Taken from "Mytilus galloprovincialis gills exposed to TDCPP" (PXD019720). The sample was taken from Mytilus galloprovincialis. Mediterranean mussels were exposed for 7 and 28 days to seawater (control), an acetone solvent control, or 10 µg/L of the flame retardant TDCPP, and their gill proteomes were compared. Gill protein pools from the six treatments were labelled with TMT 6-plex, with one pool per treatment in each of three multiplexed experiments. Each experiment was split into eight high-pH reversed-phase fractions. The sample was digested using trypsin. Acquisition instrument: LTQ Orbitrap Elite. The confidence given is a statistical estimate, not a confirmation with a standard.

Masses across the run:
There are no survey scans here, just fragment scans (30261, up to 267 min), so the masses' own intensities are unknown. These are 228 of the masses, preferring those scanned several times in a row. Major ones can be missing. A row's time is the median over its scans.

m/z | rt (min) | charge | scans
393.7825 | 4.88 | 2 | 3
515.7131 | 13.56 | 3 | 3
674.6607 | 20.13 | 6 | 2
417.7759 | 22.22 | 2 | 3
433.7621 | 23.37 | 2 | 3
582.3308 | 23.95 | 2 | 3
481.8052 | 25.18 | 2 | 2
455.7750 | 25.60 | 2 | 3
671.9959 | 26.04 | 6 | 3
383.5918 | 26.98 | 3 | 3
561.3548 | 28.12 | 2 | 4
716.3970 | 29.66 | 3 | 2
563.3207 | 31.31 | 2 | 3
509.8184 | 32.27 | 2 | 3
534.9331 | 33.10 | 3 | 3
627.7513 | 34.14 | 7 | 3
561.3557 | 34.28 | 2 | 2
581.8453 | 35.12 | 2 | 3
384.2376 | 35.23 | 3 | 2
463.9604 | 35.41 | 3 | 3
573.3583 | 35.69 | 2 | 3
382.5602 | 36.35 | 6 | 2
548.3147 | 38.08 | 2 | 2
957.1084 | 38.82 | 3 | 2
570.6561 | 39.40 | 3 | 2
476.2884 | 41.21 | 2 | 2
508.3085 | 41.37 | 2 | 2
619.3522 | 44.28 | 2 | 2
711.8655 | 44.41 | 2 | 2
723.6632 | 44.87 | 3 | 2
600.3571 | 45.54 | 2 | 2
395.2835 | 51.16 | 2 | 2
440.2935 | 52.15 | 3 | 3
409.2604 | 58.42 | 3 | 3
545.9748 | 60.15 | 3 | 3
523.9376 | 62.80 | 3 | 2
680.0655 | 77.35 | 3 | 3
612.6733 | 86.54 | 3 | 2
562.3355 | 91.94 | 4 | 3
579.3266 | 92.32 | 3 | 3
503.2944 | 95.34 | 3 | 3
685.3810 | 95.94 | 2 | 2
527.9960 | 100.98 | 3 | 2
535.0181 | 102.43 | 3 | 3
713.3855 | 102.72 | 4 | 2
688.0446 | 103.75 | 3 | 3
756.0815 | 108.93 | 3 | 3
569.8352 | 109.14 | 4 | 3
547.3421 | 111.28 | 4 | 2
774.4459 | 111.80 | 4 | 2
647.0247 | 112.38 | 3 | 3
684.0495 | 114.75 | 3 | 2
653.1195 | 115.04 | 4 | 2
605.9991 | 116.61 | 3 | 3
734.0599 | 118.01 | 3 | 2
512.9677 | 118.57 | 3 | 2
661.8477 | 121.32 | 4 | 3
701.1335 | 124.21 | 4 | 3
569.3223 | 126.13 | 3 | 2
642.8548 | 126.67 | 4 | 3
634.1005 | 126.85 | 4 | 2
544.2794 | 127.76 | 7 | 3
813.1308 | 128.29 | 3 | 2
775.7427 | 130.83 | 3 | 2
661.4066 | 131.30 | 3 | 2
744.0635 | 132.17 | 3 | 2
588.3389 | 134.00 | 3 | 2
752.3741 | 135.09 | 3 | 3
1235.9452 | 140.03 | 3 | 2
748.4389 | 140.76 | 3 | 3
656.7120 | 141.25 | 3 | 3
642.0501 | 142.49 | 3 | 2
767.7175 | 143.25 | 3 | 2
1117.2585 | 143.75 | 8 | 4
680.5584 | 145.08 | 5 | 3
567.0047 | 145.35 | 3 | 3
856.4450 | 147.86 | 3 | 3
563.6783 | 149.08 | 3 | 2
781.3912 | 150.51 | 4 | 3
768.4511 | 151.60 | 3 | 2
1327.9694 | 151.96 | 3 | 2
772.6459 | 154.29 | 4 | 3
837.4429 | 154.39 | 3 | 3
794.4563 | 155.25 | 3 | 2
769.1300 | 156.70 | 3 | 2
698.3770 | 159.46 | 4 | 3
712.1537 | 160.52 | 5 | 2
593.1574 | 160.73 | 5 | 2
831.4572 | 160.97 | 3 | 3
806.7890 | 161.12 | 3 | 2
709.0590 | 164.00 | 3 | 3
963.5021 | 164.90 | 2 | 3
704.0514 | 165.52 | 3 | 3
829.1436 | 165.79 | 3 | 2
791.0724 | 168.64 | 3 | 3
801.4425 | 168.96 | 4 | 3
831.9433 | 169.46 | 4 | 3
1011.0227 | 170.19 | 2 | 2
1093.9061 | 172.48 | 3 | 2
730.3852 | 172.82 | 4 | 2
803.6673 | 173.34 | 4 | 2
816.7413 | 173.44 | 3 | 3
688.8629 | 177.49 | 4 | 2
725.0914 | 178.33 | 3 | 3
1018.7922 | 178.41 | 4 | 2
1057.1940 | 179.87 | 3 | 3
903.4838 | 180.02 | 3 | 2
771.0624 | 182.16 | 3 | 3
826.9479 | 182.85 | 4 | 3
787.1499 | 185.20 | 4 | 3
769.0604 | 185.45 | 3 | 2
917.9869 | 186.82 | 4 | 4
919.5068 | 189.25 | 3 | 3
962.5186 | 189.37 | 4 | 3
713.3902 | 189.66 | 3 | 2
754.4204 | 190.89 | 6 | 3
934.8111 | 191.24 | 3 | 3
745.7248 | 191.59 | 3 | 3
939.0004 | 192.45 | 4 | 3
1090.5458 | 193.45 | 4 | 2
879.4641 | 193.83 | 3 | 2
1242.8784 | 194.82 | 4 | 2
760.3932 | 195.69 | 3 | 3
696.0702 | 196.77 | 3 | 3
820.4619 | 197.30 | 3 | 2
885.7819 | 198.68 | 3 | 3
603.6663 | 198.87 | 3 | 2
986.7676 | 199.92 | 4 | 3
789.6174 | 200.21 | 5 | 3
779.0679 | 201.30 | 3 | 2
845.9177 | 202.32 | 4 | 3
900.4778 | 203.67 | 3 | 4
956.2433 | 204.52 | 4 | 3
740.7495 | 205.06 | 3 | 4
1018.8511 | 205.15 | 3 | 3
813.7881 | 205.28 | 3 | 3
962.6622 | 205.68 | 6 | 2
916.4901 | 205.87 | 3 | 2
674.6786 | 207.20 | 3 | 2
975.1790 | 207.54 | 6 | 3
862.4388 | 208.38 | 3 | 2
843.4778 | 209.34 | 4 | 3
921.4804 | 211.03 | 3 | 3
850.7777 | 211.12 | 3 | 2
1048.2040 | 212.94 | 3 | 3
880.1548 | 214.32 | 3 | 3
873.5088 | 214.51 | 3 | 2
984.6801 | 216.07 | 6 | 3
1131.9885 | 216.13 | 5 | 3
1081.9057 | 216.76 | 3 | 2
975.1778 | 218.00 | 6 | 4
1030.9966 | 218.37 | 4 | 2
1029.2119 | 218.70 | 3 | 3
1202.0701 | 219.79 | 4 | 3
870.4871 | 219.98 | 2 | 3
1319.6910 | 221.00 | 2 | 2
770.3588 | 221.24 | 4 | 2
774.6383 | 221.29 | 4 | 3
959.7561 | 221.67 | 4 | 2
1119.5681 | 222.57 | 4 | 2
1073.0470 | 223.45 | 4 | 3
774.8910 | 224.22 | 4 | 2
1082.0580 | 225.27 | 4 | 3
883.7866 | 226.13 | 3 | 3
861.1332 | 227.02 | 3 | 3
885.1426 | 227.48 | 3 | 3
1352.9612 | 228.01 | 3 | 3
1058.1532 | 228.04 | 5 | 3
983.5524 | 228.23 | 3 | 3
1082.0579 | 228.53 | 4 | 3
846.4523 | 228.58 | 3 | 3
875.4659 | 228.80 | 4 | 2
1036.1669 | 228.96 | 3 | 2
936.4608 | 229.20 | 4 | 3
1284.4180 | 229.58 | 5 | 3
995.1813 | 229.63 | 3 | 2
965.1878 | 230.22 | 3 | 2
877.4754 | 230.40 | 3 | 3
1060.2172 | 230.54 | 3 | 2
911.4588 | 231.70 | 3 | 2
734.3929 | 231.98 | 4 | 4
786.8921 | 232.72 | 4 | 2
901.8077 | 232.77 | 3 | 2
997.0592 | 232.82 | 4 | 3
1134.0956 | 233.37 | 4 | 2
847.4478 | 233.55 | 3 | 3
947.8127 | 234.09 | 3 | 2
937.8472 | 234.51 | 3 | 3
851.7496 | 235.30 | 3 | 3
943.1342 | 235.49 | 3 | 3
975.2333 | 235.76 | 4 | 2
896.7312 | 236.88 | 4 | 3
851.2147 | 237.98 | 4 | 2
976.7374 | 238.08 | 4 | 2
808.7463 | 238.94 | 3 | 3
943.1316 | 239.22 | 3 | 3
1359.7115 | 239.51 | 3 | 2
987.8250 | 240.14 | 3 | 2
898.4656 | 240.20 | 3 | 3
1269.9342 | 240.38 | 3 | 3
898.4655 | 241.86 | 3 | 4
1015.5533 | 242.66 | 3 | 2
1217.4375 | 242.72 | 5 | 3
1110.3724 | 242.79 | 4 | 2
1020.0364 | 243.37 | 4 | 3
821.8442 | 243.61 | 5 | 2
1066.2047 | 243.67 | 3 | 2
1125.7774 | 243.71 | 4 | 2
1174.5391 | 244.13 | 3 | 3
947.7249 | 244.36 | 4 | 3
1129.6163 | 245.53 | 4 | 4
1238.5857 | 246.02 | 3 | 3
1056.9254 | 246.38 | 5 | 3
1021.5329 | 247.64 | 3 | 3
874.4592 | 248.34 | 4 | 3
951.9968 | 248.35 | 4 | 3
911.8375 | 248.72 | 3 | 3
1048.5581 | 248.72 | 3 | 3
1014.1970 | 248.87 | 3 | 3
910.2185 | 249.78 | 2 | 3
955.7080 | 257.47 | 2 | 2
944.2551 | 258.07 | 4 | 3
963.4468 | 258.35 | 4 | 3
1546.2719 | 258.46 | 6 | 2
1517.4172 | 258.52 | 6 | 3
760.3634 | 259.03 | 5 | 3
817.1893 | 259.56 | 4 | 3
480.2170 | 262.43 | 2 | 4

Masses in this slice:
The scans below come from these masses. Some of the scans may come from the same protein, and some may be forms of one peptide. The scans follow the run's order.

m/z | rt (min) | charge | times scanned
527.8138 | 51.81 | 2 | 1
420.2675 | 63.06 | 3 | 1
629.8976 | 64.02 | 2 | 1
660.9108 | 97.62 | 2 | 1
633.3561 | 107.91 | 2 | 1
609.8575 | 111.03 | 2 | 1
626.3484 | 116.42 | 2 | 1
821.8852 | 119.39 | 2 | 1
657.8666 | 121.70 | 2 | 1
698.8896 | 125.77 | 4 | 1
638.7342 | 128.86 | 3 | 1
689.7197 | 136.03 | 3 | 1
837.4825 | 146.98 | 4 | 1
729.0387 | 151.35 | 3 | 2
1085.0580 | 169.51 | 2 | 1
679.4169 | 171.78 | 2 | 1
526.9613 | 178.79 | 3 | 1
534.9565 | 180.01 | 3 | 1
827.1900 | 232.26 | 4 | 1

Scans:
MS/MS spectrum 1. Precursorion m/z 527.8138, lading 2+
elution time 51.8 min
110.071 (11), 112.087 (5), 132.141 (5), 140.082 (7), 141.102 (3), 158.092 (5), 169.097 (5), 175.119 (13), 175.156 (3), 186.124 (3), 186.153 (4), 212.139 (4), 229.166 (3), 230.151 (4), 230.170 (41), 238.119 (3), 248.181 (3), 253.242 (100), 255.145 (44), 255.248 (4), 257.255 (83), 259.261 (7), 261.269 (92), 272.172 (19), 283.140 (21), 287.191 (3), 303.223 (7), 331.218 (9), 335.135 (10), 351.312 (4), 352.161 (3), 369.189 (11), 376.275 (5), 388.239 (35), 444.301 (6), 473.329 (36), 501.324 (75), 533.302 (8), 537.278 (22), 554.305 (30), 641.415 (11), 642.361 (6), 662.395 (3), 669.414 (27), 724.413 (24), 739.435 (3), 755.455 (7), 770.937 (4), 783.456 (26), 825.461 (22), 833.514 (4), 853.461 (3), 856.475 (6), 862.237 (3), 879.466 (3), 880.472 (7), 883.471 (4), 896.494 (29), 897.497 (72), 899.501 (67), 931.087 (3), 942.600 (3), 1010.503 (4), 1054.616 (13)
Match: [TMT6plex]-TGIPANPR (confidence 0.99)
Explained peaks:
- 112.09: imm(R-NH3)
- 158.09: y1-NH3
- 175.12: y1
- 230.17: cleaved tag
- 255.15: y2-NH3
- 272.17: y2
- 283.14: internal-PAN
- 303.22: a1
- 331.22: b1
- 369.19: y3-NH3
- 388.24: b2
- 473.33: a3
- 501.32: b3
- 537.28: y5-NH3
- 554.31: y5
- 641.42: a5
- 669.41: b5
- 724.41: y7
- 783.46: b6
- 1054.62: precursor

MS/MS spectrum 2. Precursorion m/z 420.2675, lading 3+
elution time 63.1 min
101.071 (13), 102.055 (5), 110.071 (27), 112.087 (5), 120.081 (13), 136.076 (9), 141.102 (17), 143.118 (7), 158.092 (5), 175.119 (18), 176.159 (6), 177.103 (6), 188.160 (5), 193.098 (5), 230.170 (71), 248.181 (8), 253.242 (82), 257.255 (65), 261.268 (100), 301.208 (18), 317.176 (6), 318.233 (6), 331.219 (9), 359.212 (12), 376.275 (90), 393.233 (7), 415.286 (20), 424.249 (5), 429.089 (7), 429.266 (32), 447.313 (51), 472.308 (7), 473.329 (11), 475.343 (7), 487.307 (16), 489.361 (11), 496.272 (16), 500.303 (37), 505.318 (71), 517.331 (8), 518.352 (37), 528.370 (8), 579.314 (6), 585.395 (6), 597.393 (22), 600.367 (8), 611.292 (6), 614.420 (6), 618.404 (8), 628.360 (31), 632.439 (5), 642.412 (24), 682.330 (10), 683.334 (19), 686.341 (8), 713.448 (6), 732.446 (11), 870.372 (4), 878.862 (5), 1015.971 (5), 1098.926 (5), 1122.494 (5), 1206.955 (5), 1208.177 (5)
Match: [TMT6plex]-AQAQIAAK[TMT6plex] (confidence 0.99)
Explained peaks:
- 101.07: imm(Q)
- 230.17: cleaved tag
- 301.21: b1
- 376.28: y1
- 429.27: b2
- 447.31: y2
- 472.31: a3
- 500.30: b3
- 518.35: y3
- 600.37: a4
- 628.36: b4

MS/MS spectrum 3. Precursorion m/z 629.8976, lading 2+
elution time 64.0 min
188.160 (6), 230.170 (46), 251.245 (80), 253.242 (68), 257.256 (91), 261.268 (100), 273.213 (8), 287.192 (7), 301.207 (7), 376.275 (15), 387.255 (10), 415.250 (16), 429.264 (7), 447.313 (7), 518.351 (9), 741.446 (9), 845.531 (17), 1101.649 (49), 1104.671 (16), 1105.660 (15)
The same neutral mass as scan 2, in a different charge state. The peaks in common include scan 2's b1, b2, y1, y2 and y3.
Match: [TMT6plex]-AQAQIAAK[TMT6plex] (confidence 0.90)
Explained peaks:
- 230.17: cleaved tag
- 273.21: a1
- 301.21: b1
- 376.28: y1
- 429.26: b2
- 447.31: y2
- 518.35: y3
- 741.45: b5

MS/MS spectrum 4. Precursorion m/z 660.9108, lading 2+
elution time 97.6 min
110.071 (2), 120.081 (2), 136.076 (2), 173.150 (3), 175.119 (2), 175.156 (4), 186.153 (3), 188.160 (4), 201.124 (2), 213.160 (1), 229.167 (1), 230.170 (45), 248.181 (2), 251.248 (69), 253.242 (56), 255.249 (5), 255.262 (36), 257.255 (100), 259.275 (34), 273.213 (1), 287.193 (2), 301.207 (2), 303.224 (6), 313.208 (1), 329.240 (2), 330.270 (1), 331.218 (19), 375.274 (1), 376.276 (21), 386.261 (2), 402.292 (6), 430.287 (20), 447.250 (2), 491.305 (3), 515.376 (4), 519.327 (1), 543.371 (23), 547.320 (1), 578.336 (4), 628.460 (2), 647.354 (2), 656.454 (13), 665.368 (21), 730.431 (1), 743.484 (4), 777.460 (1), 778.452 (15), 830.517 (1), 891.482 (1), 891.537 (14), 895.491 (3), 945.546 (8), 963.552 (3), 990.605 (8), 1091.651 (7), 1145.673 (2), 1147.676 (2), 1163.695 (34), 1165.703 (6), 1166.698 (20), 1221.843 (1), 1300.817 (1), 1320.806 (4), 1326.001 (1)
Match: [TMT6plex]-TLVISSDK[TMT6plex] (confidence 0.50); or [TMT6plex]-TLIVSSDK[TMT6plex] (confidence 0.15); or something else (confidence 0.35)
Explained peaks under the best match:
- 230.17: cleaved tag
- 303.22: a1
- 331.22: b1
- 376.28: y1
- 491.31: y2
- 515.38: a3
- 543.37: b3
- 578.34: y3
- 628.46: a4
- 647.35: y4-H2O
- 656.45: b4
- 665.37: y4
- 743.48: b5
- 778.45: y5
- 830.52: b6
- 945.55: b7
- 990.61: y7

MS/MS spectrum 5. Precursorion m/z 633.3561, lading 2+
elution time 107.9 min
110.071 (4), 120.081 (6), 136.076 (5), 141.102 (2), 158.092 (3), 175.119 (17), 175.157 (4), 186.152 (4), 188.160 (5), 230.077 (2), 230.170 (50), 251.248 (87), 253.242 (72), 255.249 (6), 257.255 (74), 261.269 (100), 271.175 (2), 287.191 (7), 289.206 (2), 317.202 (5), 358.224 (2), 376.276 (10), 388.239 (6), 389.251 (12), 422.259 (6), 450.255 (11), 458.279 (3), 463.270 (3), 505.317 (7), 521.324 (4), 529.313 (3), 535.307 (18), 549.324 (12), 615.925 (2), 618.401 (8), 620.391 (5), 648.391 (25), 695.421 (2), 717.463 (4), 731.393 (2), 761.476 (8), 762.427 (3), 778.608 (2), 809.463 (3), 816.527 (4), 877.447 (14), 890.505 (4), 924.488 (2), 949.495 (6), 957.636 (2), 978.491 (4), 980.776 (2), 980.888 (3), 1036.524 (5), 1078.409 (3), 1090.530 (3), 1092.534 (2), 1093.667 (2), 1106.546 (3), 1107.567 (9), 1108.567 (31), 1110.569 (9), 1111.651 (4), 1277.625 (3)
Match: [TMT6plex]-SAFINDTLR (confidence 0.99)
Explained peaks:
- 120.08: imm(F)
- 158.09: y1-NH3
- 175.12: y1
- 230.17: cleaved tag
- 271.18: y2-NH3
- 289.21: a1
- 317.20: b1
- 388.24: b2
- 389.25: y3
- 535.31: b3
- 648.39: b4
- 731.39: y6
- 762.43: b5
- 877.45: b6
- 949.50: y8
- 978.49: b7

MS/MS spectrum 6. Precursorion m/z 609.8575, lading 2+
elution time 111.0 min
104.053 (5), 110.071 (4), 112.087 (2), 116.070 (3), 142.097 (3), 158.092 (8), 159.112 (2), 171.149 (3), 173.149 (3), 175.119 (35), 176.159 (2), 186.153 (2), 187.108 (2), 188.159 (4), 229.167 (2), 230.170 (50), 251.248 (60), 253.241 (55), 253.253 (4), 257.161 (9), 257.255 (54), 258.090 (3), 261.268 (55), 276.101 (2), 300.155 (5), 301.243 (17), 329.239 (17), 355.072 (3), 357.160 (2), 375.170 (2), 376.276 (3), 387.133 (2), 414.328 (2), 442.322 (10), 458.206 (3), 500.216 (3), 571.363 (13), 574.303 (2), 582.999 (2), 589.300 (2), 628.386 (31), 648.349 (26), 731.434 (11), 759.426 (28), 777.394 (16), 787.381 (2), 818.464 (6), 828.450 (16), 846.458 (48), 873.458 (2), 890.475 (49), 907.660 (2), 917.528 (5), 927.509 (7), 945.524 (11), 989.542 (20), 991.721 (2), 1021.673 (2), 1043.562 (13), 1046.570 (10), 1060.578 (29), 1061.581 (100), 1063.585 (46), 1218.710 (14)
Match: [TMT6plex]-VIEGMSVVR (confidence 0.99)
Explained peaks:
- 104.05: imm(M)
- 112.09: imm(R-NH3)
- 158.09: y1-NH3
- 175.12: y1
- 230.17: cleaved tag
- 257.16: y2-NH3
- 258.09: internal-GMS-H2O
- 276.10: internal-GMS
- 300.16: internal-IEG
- 301.24: a1
- 329.24: b1
- 375.17: internal-GMSV
- 414.33: a2
- 442.32: b2
- 571.36: b3
- 574.30: y5-NH3
- 628.39: b4
- 648.35: y6
- 731.43: a5
- 759.43: b5
- 777.39: y7
- 818.46: a6
- 828.45: b6-H2O
- 846.46: b6
- 890.48: y8
- 917.53: a7
- 927.51: b7-H2O
- 945.52: b7
- 1218.71: precursor

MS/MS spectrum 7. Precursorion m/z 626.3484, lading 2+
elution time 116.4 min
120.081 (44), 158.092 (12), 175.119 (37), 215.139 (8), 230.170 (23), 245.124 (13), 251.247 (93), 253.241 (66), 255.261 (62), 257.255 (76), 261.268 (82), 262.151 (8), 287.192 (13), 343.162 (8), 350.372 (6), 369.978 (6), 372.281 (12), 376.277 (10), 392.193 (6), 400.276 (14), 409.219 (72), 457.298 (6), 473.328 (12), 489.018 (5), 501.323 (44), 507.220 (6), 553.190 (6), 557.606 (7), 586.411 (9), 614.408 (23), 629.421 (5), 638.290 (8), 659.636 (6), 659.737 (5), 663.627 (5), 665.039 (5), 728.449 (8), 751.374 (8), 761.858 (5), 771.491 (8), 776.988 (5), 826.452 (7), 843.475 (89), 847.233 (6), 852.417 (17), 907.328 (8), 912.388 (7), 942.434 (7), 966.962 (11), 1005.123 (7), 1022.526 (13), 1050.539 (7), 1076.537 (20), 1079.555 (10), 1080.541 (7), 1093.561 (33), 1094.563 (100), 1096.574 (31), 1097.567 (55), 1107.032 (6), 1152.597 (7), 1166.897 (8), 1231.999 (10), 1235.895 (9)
Match: [TMT6plex]-GLTINDFSR (confidence 0.99)
Explained peaks:
- 120.08: imm(F)
- 158.09: y1-NH3
- 175.12: y1
- 230.17: cleaved tag
- 245.12: y2-NH3
- 262.15: y2
- 287.19: b1
- 343.16: internal-IND
- 372.28: a2
- 392.19: y3-NH3
- 400.28: b2
- 409.22: y3
- 473.33: a3
- 501.32: b3
- 507.22: y4-NH3
- 586.41: a4
- 614.41: b4
- 638.29: y5
- 728.45: b5
- 751.37: y6
- 826.45: b6-NH3
- 843.48: b6
- 852.42: y7

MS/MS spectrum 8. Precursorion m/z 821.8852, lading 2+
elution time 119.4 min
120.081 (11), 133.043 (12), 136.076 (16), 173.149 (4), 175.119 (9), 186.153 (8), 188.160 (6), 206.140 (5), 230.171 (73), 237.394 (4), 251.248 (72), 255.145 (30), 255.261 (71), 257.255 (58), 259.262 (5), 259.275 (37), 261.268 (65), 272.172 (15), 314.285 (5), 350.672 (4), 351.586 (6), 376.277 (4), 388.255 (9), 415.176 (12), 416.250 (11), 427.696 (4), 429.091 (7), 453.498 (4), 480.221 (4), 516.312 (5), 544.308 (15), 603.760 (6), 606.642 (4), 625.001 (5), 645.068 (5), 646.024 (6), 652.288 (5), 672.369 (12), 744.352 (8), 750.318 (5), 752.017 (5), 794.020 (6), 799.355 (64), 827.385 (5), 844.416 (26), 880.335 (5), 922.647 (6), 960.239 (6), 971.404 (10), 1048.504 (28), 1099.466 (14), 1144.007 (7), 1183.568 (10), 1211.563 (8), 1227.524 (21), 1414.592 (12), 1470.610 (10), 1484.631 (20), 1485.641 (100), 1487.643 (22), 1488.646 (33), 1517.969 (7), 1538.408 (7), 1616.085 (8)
Match: [TMT6plex]-WQQGDFGYC[Carbamidomethyl]PR (confidence 0.99)
Explained peaks:
- 120.08: imm(F)
- 133.04: imm(C(cam))
- 136.08: imm(Y)
- 175.12: y1
- 230.17: cleaved tag
- 255.15: y2-NH3
- 272.17: y2
- 388.26: a1
- 415.18: y3-NH3
- 416.25: b1
- 516.31: a2
- 544.31: b2
- 652.29: y5
- 672.37: b3
- 799.36: y6
- 827.39: b5-NH3
- 844.42: b5
- 971.40: y8
- 1048.50: b7
- 1099.47: y9
- 1183.57: a8
- 1211.56: b8
- 1227.52: y10

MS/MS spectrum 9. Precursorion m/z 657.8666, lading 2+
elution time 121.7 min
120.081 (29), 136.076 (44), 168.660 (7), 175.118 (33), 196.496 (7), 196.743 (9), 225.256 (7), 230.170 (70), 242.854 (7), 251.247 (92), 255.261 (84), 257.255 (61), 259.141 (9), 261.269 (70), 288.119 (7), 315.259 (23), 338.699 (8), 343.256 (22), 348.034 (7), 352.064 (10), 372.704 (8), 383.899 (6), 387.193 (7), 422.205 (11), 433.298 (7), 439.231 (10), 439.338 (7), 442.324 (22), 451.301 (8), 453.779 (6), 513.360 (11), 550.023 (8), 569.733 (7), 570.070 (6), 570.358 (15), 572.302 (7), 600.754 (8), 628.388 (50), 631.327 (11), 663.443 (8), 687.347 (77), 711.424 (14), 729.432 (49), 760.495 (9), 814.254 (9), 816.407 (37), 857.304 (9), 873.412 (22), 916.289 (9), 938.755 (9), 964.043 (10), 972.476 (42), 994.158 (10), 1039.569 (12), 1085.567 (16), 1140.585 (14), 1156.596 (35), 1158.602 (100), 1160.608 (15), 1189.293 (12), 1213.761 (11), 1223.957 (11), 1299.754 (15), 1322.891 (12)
Match: [TMT6plex]-IVADTFYTR (confidence 0.99)
Explained peaks:
- 120.08: imm(F)
- 136.08: imm(Y)
- 175.12: y1
- 230.17: cleaved tag
- 259.14: y2-NH3
- 288.12: internal-ADT
- 315.26: a1
- 343.26: b1
- 422.21: y3-NH3
- 439.23: y3
- 442.32: b2
- 513.36: b3
- 628.39: b4
- 687.35: y5
- 711.42: b5-H2O
- 729.43: b5
- 873.41: y7
- 972.48: y8
- 1039.57: b7

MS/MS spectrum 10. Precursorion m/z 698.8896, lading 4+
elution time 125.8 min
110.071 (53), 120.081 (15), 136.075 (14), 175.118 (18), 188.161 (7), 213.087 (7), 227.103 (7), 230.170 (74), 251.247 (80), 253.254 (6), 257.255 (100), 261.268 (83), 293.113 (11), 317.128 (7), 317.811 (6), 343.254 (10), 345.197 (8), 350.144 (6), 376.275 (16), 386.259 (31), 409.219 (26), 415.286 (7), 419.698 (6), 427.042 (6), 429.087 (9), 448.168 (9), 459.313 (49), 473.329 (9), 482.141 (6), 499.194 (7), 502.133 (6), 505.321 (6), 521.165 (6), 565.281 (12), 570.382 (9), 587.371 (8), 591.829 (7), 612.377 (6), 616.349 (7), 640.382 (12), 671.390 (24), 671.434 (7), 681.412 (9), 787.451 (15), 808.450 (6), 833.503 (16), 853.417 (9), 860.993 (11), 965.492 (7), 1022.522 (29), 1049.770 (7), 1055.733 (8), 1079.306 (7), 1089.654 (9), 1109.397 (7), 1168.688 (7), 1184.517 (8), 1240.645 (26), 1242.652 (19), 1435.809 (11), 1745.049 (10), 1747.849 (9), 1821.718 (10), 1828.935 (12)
Match: TK[TMT6plex]PDHTYEIVK[TMT6plex]GLTINDFSR (confidence 0.90)
Explained peaks:
- 110.07: imm(H)
- 120.08: imm(F)
- 136.08: imm(Y)
- 175.12: y1
- 230.17: cleaved tag
- 350.14: internal-PDH
- 409.22: y3
- 459.31: b2
- 671.39: b4
- 808.45: b5
- 860.99: y13(2+)
- 965.49: y8
- 1022.52: y9

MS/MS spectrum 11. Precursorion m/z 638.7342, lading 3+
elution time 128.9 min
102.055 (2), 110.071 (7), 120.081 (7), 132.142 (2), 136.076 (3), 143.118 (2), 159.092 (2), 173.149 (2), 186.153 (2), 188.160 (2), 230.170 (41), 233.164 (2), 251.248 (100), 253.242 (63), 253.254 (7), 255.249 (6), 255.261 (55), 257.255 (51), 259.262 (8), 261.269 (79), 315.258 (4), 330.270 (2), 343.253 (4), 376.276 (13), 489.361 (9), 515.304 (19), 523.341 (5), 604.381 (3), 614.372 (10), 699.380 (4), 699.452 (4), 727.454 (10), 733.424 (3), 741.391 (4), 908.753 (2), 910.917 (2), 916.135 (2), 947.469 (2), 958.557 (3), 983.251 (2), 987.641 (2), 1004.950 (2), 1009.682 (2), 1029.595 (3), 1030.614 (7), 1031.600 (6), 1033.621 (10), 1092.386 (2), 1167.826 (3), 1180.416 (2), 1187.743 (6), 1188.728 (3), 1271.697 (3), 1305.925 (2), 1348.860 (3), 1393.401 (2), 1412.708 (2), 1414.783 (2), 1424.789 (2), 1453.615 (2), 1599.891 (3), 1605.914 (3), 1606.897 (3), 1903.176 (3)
Match: [TMT6plex]-LGDVIPK[TMT6plex]EDIK[TMT6plex] (confidence 0.90)
Explained peaks:
- 102.06: imm(E)
- 230.17: cleaved tag
- 315.26: a1
- 343.25: b1
- 376.28: y1
- 489.36: y2
- 515.30: b3
- 604.38: y3
- 614.37: b4
- 727.45: b5
- 733.42: y4
- 1187.74: y6

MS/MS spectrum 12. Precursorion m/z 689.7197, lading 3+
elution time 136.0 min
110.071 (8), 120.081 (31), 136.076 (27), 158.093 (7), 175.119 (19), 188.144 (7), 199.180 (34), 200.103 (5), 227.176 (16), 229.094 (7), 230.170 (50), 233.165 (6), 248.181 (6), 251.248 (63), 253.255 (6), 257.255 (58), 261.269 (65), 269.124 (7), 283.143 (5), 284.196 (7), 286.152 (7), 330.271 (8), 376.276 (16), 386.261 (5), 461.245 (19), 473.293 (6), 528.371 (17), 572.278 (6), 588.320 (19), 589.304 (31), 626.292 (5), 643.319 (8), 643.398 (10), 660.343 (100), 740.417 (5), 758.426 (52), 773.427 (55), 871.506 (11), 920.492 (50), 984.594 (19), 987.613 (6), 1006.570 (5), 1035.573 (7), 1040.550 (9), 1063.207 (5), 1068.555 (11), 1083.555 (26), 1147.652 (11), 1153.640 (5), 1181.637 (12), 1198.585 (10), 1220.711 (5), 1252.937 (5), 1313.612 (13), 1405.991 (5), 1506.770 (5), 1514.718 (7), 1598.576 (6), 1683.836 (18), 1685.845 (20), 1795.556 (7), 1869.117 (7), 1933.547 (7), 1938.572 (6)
Match: ILGIK[TMT6plex]DDYFIAQGTQR (confidence 0.99)
Explained peaks:
- 120.08: imm(F)
- 136.08: imm(Y)
- 158.09: y1-NH3
- 175.12: y1
- 199.18: a2
- 200.10: internal-AQ
- 227.18: b2
- 230.17: cleaved tag
- 284.20: b3
- 286.15: y2-NH3
- 461.25: y4
- 473.29: internal-K[TMT6plex]D
- 528.37: internal-GIK[TMT6plex]
- 572.28: y5-NH3
- 588.32: internal-K[TMT6plex]DD
- 589.30: y5
- 643.32: y6-NH3
- 643.40: internal-GIK[TMT6plex]D
- 660.34: y6
- 773.43: y7
- 920.49: y8
- 984.59: b7
- 1083.56: y9
- 1147.65: b8
- 1198.59: y10
- 1313.61: y11

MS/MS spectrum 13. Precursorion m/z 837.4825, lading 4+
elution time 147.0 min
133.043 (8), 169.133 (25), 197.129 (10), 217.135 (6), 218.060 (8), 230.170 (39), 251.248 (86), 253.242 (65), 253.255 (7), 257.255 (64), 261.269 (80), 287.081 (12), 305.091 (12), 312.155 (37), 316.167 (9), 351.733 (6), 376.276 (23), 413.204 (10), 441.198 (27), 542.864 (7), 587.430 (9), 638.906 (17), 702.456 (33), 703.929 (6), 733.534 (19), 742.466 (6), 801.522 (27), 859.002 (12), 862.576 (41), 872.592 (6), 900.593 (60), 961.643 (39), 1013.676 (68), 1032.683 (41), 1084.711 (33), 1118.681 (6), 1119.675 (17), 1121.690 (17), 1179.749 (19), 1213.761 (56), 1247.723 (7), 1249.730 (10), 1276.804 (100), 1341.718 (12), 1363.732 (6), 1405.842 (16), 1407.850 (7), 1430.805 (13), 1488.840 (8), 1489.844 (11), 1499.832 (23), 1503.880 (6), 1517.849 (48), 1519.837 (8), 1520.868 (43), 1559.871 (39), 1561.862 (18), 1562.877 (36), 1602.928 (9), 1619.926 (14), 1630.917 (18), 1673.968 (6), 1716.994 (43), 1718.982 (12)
Match: [TMT6plex]-K[TMT6plex]DVVIAEC[Carbamidomethyl]GSLPVDEPFAVEK[TMT6plex]K[TMT6plex] (confidence 0.99)
Explained peaks:
- 133.04: imm(C(cam))
- 169.13: internal-PV-CO
- 197.13: internal-PV
- 218.06: internal-C[Carbamidomethyl]G
- 230.17: cleaved tag
- 287.08: internal-C[Carbamidomethyl]GS-H2O
- 305.09: internal-C[Carbamidomethyl]GS
- 312.16: internal-PVD
- 316.17: internal-PFA
- 351.73: b2(2+)
- 376.28: y1
- 441.20: internal-PVDE
- 542.86: b6(2+)
- 587.43: b1
- 638.91: y7(2+)
- 702.46: b2
- 733.53: y2
- 801.52: b3
- 859.00: y11(2+)
- 862.58: y3
- 872.59: a4
- 900.59: b4
- 961.64: y4
- 1013.68: b5
- 1032.68: y5
- 1084.71: b6
- 1179.75: y6
- 1213.76: b7
- 1276.80: y7
- 1405.84: y8
- 1430.81: b9
- 1489.84: a10
- 1499.83: b10-H2O
- 1517.85: b10
- 1520.87: y9
- 1602.93: y10-NH3
- 1619.93: y10
- 1630.92: b11
- 1673.97: precursor(2+)
- 1716.99: y11

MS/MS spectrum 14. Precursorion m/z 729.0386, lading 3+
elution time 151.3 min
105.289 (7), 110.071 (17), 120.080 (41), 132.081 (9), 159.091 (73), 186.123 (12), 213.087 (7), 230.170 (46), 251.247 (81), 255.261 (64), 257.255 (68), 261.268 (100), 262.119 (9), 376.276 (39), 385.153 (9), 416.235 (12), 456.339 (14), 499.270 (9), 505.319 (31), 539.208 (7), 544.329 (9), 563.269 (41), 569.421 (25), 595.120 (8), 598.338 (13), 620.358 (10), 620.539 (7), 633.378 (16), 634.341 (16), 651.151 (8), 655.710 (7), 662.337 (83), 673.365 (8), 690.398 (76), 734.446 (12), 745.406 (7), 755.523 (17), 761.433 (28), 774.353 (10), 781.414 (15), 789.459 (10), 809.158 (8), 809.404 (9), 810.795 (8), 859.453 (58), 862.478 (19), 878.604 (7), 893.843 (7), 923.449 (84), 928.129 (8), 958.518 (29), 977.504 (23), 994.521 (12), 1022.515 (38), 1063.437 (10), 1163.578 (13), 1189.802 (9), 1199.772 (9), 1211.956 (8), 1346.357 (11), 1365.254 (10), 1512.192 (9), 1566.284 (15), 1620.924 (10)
Match: [TMT6plex]-GEM[Oxidation]VFNVWDTAGQEK[TMT6plex] (confidence 0.99)
Explained peaks:
- 120.08: imm(F)
- 159.09: imm(W)
- 230.17: cleaved tag
- 262.12: internal-FN
- 376.28: y1
- 416.24: b2
- 499.27: b3-CH4SO
- 505.32: y2
- 563.27: b3
- 598.34: b4-CH4SO
- 633.38: y3
- 634.34: a4
- 662.34: b4
- 673.37: y4-NH3
- 690.40: y4
- 745.41: b5-CH4SO
- 761.43: y5
- 781.41: a5
- 809.40: b5
- 859.45: b6-CH4SO
- 862.48: y6
- 923.45: b6
- 958.52: b7-CH4SO
- 977.50: y7
- 994.52: a7
- 1022.52: b7
- 1163.58: y8

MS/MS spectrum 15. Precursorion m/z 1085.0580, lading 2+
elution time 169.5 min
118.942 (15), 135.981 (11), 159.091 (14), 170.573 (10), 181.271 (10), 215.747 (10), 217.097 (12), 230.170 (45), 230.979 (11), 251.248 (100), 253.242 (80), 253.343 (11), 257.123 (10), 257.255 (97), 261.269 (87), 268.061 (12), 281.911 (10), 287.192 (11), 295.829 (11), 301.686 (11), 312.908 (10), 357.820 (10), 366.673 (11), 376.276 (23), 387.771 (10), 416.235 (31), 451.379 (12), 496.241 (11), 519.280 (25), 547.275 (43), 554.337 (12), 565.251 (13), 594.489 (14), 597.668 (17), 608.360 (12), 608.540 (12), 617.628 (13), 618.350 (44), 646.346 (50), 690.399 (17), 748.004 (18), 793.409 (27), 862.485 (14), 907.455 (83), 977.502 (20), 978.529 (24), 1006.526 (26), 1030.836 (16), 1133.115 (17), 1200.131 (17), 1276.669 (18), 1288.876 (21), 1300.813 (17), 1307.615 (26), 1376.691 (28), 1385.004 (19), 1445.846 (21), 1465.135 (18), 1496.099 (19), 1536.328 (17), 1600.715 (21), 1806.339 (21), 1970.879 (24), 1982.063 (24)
Against scan 14, this peptide measures about 15.99 Da lighter. Shared peaks include scan 14's b2, y1, y4, y6 and y7. Moved by the same mass: that scan's b3 to 547.28, b4 to 646.35, b5 to 793.41, b6 to 907.46, b7 to 1006.53.
Match: [TMT6plex]-GEMVFNVWDTAGQEK[TMT6plex] (confidence 0.99)
Explained peaks:
- 159.09: imm(W)
- 230.17: cleaved tag
- 257.12: internal-AGQ
- 287.19: b1
- 376.28: y1
- 416.24: b2
- 519.28: a3
- 547.28: b3
- 618.35: a4
- 646.35: b4
- 690.40: y4
- 793.41: b5
- 862.49: y6
- 907.46: b6
- 977.50: y7
- 978.53: a7
- 1006.53: b7
- 1376.69: y10

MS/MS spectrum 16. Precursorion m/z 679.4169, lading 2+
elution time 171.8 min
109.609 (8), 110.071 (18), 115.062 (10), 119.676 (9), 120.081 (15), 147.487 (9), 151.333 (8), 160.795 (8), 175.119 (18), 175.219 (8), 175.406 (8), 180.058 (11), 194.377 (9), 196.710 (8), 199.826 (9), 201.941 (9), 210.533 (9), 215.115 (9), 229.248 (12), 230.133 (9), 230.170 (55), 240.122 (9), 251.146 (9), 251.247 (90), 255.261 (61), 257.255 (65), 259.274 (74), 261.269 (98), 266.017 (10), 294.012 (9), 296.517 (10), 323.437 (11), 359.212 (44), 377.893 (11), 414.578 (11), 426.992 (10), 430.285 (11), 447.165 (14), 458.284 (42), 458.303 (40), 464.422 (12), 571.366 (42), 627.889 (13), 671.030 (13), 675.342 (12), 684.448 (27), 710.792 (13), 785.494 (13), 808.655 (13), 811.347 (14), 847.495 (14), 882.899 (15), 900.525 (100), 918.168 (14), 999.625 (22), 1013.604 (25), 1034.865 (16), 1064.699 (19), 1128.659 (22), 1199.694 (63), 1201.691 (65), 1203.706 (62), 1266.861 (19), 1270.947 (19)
Match: [TMT6plex]-EVLLTDLIGR (confidence 0.99)
Explained peaks:
- 175.12: y1
- 215.12: y2-NH3
- 230.17: cleaved tag
- 359.21: b1
- 430.29: a2
- 458.28: b2
- 458.30: y4
- 571.37: b3
- 684.45: b4
- 785.49: b5
- 900.53: b6
- 999.63: y9
- 1013.60: b7

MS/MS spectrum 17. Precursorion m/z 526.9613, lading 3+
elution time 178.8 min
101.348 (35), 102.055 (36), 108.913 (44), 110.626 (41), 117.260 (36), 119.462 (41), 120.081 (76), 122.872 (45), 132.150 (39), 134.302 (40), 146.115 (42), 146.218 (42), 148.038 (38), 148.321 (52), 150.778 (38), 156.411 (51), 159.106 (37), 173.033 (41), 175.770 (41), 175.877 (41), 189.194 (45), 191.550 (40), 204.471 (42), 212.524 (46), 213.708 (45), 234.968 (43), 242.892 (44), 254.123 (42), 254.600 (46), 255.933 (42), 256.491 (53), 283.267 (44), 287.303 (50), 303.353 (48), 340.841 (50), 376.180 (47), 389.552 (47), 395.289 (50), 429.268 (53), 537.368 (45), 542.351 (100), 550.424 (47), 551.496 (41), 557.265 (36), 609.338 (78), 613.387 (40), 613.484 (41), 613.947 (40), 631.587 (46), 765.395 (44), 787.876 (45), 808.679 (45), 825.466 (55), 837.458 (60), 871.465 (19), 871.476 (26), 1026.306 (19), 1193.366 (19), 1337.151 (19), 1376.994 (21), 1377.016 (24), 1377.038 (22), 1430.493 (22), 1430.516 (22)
Match: [TMT6plex]-AGAIAEEVFSSIR (confidence 0.99)
Explained peaks:
- 102.06: imm(E)
- 120.08: imm(F)
- 429.27: b3
- 542.35: b4
- 609.34: y5
- 613.39: b5
- 837.46: y7
- 871.48: b7

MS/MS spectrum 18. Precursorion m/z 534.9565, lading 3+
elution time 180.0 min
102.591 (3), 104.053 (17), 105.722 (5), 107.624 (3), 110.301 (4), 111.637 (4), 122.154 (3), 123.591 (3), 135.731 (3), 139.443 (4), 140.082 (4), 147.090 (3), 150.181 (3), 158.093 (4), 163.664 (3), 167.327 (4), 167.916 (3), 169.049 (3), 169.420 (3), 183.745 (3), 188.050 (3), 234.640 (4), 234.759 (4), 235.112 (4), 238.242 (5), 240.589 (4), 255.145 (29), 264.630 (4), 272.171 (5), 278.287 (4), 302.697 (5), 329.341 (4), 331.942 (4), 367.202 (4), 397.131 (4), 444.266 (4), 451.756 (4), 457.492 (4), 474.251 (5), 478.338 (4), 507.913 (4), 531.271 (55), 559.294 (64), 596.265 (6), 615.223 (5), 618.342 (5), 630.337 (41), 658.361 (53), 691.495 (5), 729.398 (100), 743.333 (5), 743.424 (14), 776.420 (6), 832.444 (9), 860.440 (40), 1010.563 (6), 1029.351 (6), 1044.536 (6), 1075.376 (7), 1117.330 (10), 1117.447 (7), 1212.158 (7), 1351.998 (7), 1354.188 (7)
Match: [TMT6plex]-DVDVAMLVGAMPR (confidence 0.99)
Explained peaks:
- 104.05: imm(M)
- 158.09: y1-NH3
- 255.15: y2-NH3
- 272.17: y2
- 444.27: b2
- 474.25: y4
- 531.27: y5
- 559.29: b3
- 630.34: y6
- 658.36: b4
- 729.40: b5
- 743.42: y7
- 832.44: a6
- 860.44: b6

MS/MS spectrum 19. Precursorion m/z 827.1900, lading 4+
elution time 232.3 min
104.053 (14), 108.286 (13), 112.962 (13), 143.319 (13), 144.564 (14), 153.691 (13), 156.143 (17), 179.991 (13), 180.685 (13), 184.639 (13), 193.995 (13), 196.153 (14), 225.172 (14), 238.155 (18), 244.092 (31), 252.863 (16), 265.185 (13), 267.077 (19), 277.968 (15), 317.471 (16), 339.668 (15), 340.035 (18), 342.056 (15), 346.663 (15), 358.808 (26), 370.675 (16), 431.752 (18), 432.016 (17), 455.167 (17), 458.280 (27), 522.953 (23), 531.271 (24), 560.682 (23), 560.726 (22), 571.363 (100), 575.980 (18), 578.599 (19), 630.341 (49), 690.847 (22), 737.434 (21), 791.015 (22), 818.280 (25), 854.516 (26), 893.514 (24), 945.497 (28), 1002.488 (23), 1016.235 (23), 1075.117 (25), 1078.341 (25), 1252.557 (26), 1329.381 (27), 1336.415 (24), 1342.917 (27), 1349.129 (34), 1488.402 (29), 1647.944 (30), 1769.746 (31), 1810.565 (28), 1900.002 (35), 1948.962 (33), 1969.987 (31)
Match: [TMT6plex]-EVIPSVNEMEAFK[TMT6plex]DVDVAMLVGAMPR (confidence 0.60); or something else (confidence 0.40)
Explained peaks:
- 104.05: imm(M)
- 458.28: b2
- 531.27: y5
- 571.36: b3
- 630.34: y6
- 737.43: b5-H2O
- 854.52: b6
- 945.50: y9

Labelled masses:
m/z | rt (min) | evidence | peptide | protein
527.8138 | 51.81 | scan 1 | [TMT6plex]-TGIPANPR | Sperm microtubule inner protein 1 C-terminal domain-containing protein (A0A8B6G6D6)
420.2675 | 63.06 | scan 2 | [TMT6plex]-AQAQIAAK[TMT6plex] | Malate dehydrogenase (Q3S892)
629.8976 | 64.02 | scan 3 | [TMT6plex]-AQAQIAAK[TMT6plex] | Malate dehydrogenase (Q3S892)
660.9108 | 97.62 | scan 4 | [TMT6plex]-TLVISSDK[TMT6plex] (uncertain) | -
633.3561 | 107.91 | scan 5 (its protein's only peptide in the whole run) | [TMT6plex]-SAFINDTLR | Protein CWC15 (A0A8B6DKK5) (rests on one peptide)
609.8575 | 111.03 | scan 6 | [TMT6plex]-VIEGMSVVR | Peptidyl-prolyl cis-trans isomerase (A0A8B6C6Z2)
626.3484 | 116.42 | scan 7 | [TMT6plex]-GLTINDFSR | Malate dehydrogenase (Q3S892)
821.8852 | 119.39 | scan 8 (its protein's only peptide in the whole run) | [TMT6plex]-WQQGDFGYC[Carbamidomethyl]PR | Casein kinase II subunit beta (A0A8B6CCL6) (rests on one peptide)
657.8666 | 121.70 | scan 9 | [TMT6plex]-IVADTFYTR | Sperm microtubule inner protein 1 C-terminal domain-containing protein (A0A8B6G6D6)
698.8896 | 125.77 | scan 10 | TK[TMT6plex]PDHTYEIVK[TMT6plex]GLTINDFSR | Malate dehydrogenase (Q3S892)
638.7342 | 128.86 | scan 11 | [TMT6plex]-LGDVIPK[TMT6plex]EDIK[TMT6plex] | Sperm microtubule inner protein 1 C-terminal domain-containing protein (A0A8B6G6D6)
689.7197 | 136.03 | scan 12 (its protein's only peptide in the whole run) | ILGIK[TMT6plex]DDYFIAQGTQR | Radial spoke head protein 9 homolog (A0A8B6GLW0) (rests on one peptide)
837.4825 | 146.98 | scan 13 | [TMT6plex]-K[TMT6plex]DVVIAEC[Carbamidomethyl]GSLPVDEPFAVEK[TMT6plex]K[TMT6plex] | Peptidyl-prolyl cis-trans isomerase (A0A8B6C6Z2)
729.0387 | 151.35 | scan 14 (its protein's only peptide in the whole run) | [TMT6plex]-GEM[Oxidation]VFNVWDTAGQEK[TMT6plex] | GTP-binding nuclear protein (A0A140H125) (rests on one peptide)
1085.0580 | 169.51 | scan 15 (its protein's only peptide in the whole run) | [TMT6plex]-GEMVFNVWDTAGQEK[TMT6plex] | GTP-binding nuclear protein (A0A140H125) (rests on one peptide)
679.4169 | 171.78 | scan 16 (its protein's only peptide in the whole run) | [TMT6plex]-EVLLTDLIGR | Fibrinogen C-terminal domain-containing protein (A0A8B6EST5) (rests on one peptide)
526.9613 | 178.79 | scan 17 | [TMT6plex]-AGAIAEEVFSSIR | ATP-binding cassette, subfamily B (MDR/TAP), member 1 (A0A8B6DW57)
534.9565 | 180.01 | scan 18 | [TMT6plex]-DVDVAMLVGAMPR | Malate dehydrogenase (Q3S892)
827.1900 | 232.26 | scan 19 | [TMT6plex]-EVIPSVNEMEAFK[TMT6plex]DVDVAMLVGAMPR (uncertain) | Malate dehydrogenase (Q3S892), if the peptide is right

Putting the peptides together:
- Scans 1, 9 and 11: 3 peptides of Sperm microtubule inner protein 1 C-terminal domain-containing protein (MGAL_10B024071, A0A8B6G6D6). These scans cover residues 155-165 and 174-190 of its 193 residues.
- Scans 2, 3, 7, 10 and 18: 4 peptides of Malate dehydrogenase (MGAL_10B049307, Q3S892). These scans cover residues 80-92, 163-170 and 291-310 of its 333 residues. Scan 19 may belong here too.
- Scans 6 and 13: 2 peptides of Peptidyl-prolyl cis-trans isomerase (MGAL_10B022338, A0A8B6C6Z2). These scans cover residues 160-168 and 183-204 of its 208 residues.